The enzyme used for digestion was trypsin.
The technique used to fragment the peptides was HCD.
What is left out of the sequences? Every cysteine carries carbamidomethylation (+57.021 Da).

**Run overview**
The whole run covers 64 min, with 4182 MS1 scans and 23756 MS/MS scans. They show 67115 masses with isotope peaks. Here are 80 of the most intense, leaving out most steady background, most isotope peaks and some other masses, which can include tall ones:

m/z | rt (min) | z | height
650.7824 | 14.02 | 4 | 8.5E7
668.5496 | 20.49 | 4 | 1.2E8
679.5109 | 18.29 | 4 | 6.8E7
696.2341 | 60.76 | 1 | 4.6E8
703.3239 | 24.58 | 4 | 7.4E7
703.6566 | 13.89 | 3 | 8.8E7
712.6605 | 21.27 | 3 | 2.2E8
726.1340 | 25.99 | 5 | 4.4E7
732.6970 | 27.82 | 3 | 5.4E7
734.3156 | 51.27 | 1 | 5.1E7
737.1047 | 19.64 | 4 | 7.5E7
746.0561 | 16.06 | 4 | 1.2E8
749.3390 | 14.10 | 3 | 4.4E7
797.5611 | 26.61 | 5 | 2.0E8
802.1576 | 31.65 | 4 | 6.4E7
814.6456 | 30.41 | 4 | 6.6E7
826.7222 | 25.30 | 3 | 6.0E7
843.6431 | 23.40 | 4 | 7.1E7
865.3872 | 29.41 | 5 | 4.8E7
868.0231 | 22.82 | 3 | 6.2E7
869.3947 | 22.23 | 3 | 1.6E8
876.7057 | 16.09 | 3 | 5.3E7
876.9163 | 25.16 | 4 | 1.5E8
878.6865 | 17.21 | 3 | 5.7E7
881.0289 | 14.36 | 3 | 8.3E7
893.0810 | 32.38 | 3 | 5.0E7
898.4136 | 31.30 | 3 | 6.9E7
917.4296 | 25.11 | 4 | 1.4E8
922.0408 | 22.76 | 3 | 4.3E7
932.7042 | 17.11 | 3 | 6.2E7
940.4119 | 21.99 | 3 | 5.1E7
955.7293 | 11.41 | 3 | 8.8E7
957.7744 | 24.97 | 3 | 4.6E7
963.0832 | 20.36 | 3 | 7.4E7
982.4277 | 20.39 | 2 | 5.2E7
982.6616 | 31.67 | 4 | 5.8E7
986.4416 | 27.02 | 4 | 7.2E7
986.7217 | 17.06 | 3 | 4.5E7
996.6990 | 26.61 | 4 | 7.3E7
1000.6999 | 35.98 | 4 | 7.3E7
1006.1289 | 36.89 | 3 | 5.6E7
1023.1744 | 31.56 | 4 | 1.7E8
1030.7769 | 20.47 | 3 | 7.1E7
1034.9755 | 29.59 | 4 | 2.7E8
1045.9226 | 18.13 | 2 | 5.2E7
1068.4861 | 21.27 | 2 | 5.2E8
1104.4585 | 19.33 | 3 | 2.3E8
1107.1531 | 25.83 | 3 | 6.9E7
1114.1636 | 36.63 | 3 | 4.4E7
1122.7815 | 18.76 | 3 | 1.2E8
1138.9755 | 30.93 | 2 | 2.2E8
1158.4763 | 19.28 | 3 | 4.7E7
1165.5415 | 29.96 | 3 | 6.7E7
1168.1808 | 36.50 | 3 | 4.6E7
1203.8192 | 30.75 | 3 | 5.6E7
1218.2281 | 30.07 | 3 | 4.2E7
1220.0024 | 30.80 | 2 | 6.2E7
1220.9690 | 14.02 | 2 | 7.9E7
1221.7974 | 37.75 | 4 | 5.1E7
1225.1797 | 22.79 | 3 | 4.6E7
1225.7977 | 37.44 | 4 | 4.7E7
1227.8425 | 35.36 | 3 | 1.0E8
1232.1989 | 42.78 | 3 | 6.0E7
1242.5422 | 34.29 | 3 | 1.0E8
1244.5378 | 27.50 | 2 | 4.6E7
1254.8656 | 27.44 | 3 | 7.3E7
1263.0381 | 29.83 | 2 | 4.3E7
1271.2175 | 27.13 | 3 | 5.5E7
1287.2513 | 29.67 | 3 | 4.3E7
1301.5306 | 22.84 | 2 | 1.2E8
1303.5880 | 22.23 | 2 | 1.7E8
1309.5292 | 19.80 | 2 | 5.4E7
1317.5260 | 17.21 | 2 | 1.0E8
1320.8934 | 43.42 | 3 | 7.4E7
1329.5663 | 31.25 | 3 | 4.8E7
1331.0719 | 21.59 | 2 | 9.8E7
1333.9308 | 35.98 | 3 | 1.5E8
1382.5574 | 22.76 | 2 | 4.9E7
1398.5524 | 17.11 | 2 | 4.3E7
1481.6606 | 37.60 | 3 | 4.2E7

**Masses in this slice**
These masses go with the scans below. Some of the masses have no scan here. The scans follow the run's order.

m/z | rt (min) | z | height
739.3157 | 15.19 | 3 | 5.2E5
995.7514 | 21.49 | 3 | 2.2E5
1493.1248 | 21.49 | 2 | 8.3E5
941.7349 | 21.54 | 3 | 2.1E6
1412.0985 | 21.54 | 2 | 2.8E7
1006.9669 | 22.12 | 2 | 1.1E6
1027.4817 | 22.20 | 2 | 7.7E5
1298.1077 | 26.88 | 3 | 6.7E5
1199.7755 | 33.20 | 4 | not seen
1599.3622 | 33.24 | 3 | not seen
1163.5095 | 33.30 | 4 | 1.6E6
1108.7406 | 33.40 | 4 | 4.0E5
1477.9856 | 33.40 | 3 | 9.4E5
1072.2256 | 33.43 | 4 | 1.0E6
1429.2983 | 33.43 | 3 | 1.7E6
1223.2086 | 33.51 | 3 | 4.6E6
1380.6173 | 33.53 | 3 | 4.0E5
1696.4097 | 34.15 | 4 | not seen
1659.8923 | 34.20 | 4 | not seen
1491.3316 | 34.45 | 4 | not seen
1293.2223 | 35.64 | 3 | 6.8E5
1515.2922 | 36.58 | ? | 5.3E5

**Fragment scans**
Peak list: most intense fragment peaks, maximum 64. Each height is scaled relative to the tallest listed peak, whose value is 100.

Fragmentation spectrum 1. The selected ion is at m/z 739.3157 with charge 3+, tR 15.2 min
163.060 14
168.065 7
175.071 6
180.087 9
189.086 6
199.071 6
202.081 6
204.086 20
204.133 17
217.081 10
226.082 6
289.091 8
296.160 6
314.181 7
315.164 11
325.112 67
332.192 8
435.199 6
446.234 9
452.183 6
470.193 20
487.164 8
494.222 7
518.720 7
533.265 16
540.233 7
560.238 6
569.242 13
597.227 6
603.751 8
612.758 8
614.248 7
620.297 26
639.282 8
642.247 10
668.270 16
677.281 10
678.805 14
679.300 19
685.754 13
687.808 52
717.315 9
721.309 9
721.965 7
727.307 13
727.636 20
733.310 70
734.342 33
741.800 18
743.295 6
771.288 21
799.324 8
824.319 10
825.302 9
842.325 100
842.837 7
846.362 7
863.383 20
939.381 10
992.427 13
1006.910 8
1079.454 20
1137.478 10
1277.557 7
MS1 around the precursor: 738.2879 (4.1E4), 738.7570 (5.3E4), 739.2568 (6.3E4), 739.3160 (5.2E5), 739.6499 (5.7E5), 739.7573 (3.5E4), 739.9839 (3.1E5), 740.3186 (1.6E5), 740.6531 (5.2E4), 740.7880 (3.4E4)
Best hit: SSTDNHEAPPTSEENSSNQGK
Probability: 99%
Marked peaks: 175.071 = b2, 189.086 = internal ST, 199.071 = internal TD-H2O, 202.081 = internal NS, 204.133 = y2, 217.081 = internal TD, 296.160 = internal PPT, 314.181 = y3-H2O, 315.164 = y3-NH3, 332.192 = y3, 435.199 = internal HEAP, 446.234 = y4, 470.193 = b9^2, 518.720 = b10^2, 533.265 = y5, 540.233 = y10^2, 560.238 = b11-H2O^2, 569.242 = b11^2, 603.751 = b12-H2O^2, 612.758 = b12^2, 614.248 = a6, 620.297 = y6, 639.282 = y12^2, 642.247 = b6, 668.270 = b13-H2O^2, 677.281 = b13^2, 678.805 = y13-H2O^2, 679.300 = y13-NH3^2, 687.808 = y13^2, 717.315 = y7-NH3, 733.310 = prec-H2O^3, 734.342 = y7, 741.800 = b14^2, 743.295 = a7, 771.288 = b7, 824.319 = b8-H2O, 825.302 = b8-NH3, 842.325 = b8, 846.362 = y8-NH3, 863.383 = y8, 939.381 = b9, 992.427 = y9, 1006.910 = b19^2, 1079.454 = y10, 1137.478 = b11, 1277.557 = y12

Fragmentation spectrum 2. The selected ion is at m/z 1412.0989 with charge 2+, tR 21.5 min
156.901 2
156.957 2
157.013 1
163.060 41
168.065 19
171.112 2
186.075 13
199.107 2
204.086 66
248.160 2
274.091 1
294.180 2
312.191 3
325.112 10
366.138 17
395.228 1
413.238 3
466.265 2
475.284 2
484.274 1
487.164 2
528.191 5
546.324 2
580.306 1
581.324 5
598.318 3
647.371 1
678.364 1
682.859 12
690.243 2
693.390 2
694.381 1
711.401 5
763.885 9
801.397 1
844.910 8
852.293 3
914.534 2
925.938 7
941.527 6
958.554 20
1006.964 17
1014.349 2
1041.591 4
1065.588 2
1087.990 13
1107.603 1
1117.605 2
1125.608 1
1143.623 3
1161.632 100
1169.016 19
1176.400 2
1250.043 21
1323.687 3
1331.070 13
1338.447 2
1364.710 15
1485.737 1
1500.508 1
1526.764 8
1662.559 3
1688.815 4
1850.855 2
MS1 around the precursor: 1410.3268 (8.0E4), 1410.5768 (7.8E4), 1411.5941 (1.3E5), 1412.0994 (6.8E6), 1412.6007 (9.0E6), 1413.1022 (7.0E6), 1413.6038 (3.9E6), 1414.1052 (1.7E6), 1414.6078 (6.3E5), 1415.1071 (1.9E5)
Best hit: TPLTAN[+1864.6342]ITK
Probability: 90%
Marked peaks: 168.065 = HexNAc-2H2O, 171.112 = a2, 186.075 = HexNAc-H2O, 199.107 = b2, 204.086 = HexNAc, 248.160 = y2, 294.180 = b3-H2O, 312.191 = b3, 366.138 = HexHexNAc, 395.228 = b4-H2O, 413.238 = b4, 466.265 = b5-H2O, 475.284 = y4, 484.274 = b5, 528.191 = Hex2HexNAc, 546.324 = y5, 580.306 = b6-H2O, 581.324 = Y1^2, 598.318 = b6, 647.371 = y6, 682.859 = Y2^2, 693.390 = b7-H2O, 694.381 = b7-NH3, 711.401 = b7, 763.885 = Y3^2, 844.910 = Y4^2, 925.938 = Y5^2, 958.554 = Y0, 1161.632 = Y1, 1364.710 = Y2, 1526.764 = Y3, 1688.815 = Y4, 1850.855 = Y5

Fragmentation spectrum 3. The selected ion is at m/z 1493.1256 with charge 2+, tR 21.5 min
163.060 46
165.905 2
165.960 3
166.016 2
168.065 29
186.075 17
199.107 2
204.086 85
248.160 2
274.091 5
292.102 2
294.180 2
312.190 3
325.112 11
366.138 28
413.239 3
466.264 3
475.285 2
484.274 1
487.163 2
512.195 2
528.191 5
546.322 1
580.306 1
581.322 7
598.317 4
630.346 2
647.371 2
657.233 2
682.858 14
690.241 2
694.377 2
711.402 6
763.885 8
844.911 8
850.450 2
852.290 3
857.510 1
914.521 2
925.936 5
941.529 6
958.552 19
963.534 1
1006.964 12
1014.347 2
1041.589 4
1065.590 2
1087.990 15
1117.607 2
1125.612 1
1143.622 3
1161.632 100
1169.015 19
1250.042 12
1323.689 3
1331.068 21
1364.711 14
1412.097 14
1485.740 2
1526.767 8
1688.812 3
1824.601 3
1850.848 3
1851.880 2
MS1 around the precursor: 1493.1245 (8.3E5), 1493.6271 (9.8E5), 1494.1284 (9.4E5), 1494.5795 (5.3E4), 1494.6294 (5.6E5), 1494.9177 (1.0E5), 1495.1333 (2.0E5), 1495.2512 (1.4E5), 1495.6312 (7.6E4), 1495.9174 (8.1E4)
Best hit: TPLTANITK plus an N-glycan near 2027 Da; its composition is open
Probability: 90%
Marked peaks: 168.065 = HexNAc-2H2O, 186.075 = HexNAc-H2O, 199.107 = b2, 204.086 = HexNAc, 248.160 = y2, 294.180 = b3-H2O, 312.190 = b3, 366.138 = HexHexNAc, 413.239 = b4, 466.264 = b5-H2O, 475.285 = y4, 484.274 = b5, 528.191 = Hex2HexNAc, 546.322 = y5, 580.306 = b6-H2O, 581.322 = Y1^2, 598.317 = b6, 630.346 = y6-NH3, 647.371 = y6, 682.858 = Y2^2, 694.377 = b7-NH3, 711.402 = b7, 763.885 = Y3^2, 844.911 = Y4^2, 857.510 = y8, 925.936 = Y5^2, 958.552 = Y0, 1161.632 = Y1, 1364.711 = Y2, 1526.767 = Y3, 1688.812 = Y4

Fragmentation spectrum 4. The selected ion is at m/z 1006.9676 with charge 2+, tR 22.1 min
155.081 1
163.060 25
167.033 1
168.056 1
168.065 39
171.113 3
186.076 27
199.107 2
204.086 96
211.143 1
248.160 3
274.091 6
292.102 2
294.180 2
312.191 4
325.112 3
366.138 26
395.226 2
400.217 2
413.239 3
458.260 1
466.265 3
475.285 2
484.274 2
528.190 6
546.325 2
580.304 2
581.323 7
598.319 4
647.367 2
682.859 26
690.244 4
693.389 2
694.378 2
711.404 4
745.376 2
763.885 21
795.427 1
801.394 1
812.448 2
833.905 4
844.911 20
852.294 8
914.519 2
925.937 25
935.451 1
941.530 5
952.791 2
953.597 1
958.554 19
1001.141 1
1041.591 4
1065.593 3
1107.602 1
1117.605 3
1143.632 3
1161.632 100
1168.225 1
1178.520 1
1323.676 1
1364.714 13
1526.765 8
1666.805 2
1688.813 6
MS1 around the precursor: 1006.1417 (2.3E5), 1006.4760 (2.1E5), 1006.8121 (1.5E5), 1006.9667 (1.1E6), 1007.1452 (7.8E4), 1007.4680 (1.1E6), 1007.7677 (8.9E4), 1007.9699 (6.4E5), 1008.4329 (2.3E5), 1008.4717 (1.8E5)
Best hit: TPLTANITK carrying about 1054 Da of N-glycan of unsettled composition
Probability: 90%
Marked peaks: 168.065 = HexNAc-2H2O, 171.113 = a2, 186.076 = HexNAc-H2O, 199.107 = b2, 204.086 = HexNAc, 211.143 = internal PL, 248.160 = y2, 294.180 = b3-H2O, 312.191 = b3, 366.138 = HexHexNAc, 395.226 = b4-H2O, 400.217 = internal LTAN, 413.239 = b4, 458.260 = y4-NH3, 466.265 = b5-H2O, 475.285 = y4, 484.274 = b5, 528.190 = Hex2HexNAc, 546.325 = y5, 580.304 = b6-H2O, 581.323 = Y1^2, 598.319 = b6, 647.367 = y6, 682.859 = Y2^2, 693.389 = b7-H2O, 694.378 = b7-NH3, 711.404 = b7, 763.885 = Y3^2, 795.427 = b8-NH3, 812.448 = b8, 844.911 = Y4^2, 925.937 = Y5^2, 958.554 = Y0, 1161.632 = Y1, 1364.714 = Y2, 1526.765 = Y3, 1688.813 = Y4

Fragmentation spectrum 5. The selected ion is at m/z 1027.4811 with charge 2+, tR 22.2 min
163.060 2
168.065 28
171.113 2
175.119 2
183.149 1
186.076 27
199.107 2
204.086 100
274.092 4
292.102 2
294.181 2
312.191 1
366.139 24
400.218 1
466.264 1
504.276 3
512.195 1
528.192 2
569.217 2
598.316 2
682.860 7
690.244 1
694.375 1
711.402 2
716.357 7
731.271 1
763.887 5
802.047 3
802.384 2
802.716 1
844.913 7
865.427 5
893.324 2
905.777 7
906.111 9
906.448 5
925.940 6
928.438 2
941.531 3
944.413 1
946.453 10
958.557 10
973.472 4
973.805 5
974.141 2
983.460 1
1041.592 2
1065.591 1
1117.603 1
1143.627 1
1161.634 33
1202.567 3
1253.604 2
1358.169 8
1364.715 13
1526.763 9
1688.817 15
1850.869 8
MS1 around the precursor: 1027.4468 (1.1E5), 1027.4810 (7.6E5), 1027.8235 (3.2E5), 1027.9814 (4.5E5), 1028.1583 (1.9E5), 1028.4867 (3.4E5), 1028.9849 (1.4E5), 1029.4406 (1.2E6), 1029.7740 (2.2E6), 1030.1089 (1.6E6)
Best hit: TPLTANITK, glycosylated (about 1095 Da of glycan, composition uncertain)
Probability: 90%
Marked peaks: 168.065 = HexNAc-2H2O, 171.113 = a2, 186.076 = HexNAc-H2O, 199.107 = b2, 204.086 = HexNAc, 294.181 = b3-H2O, 312.191 = b3, 366.139 = HexHexNAc, 400.218 = internal LTAN, 466.264 = b5-H2O, 528.192 = Hex2HexNAc, 598.316 = b6, 682.860 = Y2^2, 694.375 = b7-NH3, 711.402 = b7, 763.887 = Y3^2, 844.913 = Y4^2, 925.940 = Y5^2, 958.557 = Y0, 1161.634 = Y1, 1364.715 = Y2, 1526.763 = Y3, 1688.817 = Y4, 1850.869 = Y5

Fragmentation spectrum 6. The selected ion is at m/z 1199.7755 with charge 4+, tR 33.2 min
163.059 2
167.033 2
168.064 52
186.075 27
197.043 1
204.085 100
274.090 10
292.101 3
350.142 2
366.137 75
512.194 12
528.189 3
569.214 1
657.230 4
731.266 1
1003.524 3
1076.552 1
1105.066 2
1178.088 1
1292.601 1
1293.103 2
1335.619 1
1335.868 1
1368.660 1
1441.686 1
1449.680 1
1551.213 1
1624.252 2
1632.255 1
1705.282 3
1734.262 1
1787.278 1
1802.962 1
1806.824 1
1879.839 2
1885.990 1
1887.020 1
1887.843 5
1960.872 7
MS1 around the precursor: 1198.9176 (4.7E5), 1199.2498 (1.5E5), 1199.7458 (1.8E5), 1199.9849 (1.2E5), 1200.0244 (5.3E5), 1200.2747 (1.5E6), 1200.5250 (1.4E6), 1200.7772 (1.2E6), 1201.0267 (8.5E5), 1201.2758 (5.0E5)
Best hit: unknown

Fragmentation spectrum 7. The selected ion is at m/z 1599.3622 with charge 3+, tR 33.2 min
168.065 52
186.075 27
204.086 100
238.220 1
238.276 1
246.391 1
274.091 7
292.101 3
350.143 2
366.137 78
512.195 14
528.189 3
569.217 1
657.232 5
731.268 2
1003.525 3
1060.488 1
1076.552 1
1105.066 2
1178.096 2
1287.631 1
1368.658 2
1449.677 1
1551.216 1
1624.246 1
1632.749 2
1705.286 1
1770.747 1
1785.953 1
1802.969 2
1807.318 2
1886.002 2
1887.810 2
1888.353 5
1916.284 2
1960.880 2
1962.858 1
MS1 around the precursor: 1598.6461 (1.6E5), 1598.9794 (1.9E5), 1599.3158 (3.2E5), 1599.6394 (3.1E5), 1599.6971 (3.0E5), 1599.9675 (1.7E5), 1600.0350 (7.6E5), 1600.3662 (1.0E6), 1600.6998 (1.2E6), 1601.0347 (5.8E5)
Best hit: unidentified

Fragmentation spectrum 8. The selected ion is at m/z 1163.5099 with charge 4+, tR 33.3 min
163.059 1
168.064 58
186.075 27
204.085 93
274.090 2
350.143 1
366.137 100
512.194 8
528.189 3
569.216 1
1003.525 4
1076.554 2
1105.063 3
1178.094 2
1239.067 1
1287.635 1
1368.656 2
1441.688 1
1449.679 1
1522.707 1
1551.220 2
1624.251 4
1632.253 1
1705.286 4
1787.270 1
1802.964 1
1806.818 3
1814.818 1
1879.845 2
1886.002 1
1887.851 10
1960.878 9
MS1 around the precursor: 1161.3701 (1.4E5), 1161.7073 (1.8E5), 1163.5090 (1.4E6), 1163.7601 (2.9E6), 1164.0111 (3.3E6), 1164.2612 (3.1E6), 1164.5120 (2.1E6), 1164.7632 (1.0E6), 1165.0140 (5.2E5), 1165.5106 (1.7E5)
Best hit: not identified

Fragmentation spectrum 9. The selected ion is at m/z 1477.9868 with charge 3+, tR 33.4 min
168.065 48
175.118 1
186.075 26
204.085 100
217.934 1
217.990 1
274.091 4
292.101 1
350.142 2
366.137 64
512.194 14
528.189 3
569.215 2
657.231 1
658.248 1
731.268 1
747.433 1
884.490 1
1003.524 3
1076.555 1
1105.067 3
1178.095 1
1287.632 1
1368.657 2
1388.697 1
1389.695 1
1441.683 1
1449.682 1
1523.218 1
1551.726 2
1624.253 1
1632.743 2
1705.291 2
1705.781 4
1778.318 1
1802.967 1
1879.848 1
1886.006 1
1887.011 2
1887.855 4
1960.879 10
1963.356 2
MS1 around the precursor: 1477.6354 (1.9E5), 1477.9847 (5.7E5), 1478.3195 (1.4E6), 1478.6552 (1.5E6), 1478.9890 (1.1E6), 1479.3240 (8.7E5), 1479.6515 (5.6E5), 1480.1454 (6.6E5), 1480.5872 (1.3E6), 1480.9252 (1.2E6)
Best hit: SVTLQIYN[+2627.9465]HSLTLSAR isolated at M+1
Probability: 90%
Marked peaks: 168.065 = HexNAc-2H2O, 175.118 = y1, 186.075 = HexNAc-H2O, 204.085 = HexNAc, 274.091 = NeuAc-H2O, 292.101 = NeuAc, 366.137 = HexHexNAc, 512.194 = HexHexNAcFuc, 528.189 = Hex2HexNAc, 657.231 = HexHexNAcNeuAc, 747.433 = y7, 884.490 = y8, 1003.524 = Y1^2, 1076.555 = Y1+Fuc^2, 1105.067 = Y2^2, 1178.095 = Y2+Fuc^2, 1802.967 = Y0

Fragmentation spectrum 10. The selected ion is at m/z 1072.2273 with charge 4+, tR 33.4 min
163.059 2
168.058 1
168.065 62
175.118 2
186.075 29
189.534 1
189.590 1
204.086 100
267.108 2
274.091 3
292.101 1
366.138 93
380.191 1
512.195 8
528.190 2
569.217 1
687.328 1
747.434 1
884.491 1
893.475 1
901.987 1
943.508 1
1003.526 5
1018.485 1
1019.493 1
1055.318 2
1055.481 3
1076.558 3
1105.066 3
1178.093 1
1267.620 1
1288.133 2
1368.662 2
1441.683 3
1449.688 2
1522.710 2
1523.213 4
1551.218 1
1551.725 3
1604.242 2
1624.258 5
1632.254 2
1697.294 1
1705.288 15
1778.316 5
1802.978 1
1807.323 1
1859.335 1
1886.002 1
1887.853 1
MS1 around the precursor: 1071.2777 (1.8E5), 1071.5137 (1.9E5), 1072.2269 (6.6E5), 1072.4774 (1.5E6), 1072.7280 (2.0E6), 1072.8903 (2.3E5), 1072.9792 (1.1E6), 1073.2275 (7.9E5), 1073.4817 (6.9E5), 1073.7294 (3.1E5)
Best hit: SVTLQIYNHSLTLSAR plus an N-glycan near 2483 Da; its composition is open
Probability: 90%
Marked peaks: 168.065 = HexNAc-2H2O, 175.118 = y1, 186.075 = HexNAc-H2O, 204.086 = HexNAc, 366.138 = HexHexNAc, 512.195 = HexHexNAcFuc, 528.190 = Hex2HexNAc, 747.434 = y7, 884.491 = y8, 901.987 = Y0^2, 1003.526 = Y1^2, 1076.558 = Y1+Fuc^2, 1105.066 = Y2^2, 1178.093 = Y2+Fuc^2, 1802.978 = Y0

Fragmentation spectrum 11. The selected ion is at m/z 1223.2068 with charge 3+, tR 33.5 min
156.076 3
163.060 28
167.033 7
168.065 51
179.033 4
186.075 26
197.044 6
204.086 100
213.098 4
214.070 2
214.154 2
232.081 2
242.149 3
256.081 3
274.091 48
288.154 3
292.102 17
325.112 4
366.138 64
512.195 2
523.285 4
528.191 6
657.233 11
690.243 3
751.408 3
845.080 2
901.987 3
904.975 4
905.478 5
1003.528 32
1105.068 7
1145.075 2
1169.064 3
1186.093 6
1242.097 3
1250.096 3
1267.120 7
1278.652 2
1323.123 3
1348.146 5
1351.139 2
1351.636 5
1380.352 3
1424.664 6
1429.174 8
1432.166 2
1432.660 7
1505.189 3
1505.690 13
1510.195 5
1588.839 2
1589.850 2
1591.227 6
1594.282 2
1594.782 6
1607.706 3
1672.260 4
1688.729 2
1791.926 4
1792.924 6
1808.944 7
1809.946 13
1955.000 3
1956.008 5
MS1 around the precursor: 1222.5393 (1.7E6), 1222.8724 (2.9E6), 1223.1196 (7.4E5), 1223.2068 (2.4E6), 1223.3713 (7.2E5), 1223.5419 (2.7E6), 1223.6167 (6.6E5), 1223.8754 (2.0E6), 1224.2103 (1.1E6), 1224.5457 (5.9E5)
Best hit: not identified

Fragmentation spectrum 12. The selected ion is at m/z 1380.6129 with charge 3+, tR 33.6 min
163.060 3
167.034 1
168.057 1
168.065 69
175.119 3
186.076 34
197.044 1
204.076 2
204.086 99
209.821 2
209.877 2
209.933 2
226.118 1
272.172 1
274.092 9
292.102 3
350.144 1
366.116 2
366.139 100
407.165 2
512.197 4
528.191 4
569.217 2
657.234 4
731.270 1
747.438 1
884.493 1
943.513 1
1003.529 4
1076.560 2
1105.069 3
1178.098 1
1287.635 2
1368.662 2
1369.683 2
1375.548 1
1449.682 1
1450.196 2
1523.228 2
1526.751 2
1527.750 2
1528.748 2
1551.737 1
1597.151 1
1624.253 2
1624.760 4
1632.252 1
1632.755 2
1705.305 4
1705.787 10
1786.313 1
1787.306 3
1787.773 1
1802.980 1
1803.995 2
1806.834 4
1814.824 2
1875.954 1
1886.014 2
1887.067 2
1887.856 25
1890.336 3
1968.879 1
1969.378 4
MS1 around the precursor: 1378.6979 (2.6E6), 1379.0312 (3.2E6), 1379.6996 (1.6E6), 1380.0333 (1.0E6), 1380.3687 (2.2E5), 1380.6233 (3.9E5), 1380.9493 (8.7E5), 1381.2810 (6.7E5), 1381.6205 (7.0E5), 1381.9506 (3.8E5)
Best hit: SVTLQIYNHSLTLSAR, glycosylated (about 2337 Da of glycan, composition uncertain)
Probability: 90%
Marked peaks: 168.065 = HexNAc-2H2O, 175.119 = y1, 186.076 = HexNAc-H2O, 204.086 = HexNAc, 366.139 = HexHexNAc, 512.197 = HexHexNAcFuc, 528.191 = Hex2HexNAc, 747.438 = y7, 884.493 = y8, 1003.529 = Y1^2, 1076.560 = Y1+Fuc^2, 1105.069 = Y2^2, 1178.098 = Y2+Fuc^2, 1802.980 = Y0, 1803.995 = Y0 13C

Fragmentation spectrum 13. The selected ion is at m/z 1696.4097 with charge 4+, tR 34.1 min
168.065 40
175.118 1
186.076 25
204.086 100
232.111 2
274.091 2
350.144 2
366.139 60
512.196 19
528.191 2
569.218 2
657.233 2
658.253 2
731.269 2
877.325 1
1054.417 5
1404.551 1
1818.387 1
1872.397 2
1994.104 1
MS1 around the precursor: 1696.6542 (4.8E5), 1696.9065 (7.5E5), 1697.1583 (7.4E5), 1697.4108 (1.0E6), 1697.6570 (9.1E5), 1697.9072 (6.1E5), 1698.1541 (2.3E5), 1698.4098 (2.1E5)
Best hit: unassigned

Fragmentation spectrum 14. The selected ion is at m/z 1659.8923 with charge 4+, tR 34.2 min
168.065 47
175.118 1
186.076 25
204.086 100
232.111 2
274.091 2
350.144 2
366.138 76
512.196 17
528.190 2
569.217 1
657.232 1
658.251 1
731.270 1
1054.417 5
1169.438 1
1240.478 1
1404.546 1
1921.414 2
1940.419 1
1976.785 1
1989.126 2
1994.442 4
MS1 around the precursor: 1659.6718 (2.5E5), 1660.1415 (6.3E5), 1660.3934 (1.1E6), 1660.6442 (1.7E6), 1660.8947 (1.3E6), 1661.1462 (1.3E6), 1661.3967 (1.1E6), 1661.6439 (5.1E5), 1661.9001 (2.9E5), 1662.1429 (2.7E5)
Best hit: unassigned

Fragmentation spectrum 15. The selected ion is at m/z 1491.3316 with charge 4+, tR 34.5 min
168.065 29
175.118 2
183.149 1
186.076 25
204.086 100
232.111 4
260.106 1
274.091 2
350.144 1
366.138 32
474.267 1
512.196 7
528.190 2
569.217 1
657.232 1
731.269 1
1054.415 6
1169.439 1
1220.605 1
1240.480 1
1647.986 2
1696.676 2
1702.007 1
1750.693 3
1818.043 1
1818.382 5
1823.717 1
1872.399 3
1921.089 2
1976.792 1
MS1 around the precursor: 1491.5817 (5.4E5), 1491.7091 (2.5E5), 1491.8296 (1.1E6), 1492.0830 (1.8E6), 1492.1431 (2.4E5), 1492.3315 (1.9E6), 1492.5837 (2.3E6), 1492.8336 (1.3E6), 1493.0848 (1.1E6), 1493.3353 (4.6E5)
Best hit: unknown

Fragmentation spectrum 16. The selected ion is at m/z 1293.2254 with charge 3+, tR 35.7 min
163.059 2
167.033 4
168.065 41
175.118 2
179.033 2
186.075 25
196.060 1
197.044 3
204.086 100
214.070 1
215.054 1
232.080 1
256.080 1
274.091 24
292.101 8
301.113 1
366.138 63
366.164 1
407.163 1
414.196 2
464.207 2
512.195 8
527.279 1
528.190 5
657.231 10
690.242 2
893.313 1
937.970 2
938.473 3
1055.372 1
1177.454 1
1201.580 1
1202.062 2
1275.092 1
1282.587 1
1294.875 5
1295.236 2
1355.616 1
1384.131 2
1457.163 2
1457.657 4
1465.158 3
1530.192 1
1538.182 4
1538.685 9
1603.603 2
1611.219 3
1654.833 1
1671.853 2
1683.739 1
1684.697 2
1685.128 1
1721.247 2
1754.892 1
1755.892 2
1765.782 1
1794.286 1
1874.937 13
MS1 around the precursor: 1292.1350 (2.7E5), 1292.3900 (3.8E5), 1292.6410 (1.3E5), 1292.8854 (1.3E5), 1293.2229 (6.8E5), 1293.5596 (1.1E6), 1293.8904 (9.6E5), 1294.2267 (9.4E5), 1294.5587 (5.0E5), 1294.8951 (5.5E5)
Best hit: GDQLILNLNNISSDR with an N-glycan of about 2206 Da, composition not settled
Probability: 90%
Marked peaks: 168.065 = HexNAc-2H2O, 175.118 = y1, 186.075 = HexNAc-H2O, 204.086 = HexNAc, 274.091 = NeuAc-H2O, 292.101 = NeuAc, 301.113 = b3, 366.138 = HexHexNAc, 414.196 = b4, 464.207 = y4, 512.195 = HexHexNAcFuc, 527.279 = b5, 528.190 = Hex2HexNAc, 657.231 = HexHexNAcNeuAc, 937.970 = Y1^2, 938.473 = Y1^2 13C, 1282.587 = Y5^2, 1671.853 = Y0, 1874.937 = Y1

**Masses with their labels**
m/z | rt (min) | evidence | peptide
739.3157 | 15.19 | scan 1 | SSTDNHEAPPTSEENSSNQGK
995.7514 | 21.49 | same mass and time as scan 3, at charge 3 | TPLTANITK with an N-glycan of about 2027 Da, composition not settled
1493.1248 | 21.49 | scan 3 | TPLTANITK, glycosylated (about 2027 Da of glycan, composition uncertain)
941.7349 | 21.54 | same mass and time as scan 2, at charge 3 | TPLTAN[+1864.6342]ITK
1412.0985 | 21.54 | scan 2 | TPLTAN[+1864.6342]ITK
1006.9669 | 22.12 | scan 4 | TPLTANITK carrying about 1054 Da of N-glycan of unsettled composition
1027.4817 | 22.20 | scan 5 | TPLTANITK with an N-glycan of about 1095 Da, composition not settled
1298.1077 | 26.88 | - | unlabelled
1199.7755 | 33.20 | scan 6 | unlabelled
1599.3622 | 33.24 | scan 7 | unlabelled
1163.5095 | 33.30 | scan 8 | unlabelled
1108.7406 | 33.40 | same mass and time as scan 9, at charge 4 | SVTLQIYN[+2627.9465]HSLTLSAR isolated at M+1
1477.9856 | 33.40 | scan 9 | SVTLQIYN[+2627.9465]HSLTLSAR isolated at M+1
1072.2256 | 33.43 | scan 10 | SVTLQIYNHSLTLSAR carrying about 2483 Da of N-glycan of unsettled composition
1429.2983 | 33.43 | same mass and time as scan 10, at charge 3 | SVTLQIYNHSLTLSAR carrying about 2483 Da of N-glycan of unsettled composition
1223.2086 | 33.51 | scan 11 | unlabelled
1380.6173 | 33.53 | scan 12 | SVTLQIYNHSLTLSAR carrying about 2337 Da of N-glycan of unsettled composition
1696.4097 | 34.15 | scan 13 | unlabelled
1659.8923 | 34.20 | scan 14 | unlabelled
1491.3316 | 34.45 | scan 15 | unlabelled
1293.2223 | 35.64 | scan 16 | GDQLILNLNNISSDR with an N-glycan of about 2206 Da, composition not settled
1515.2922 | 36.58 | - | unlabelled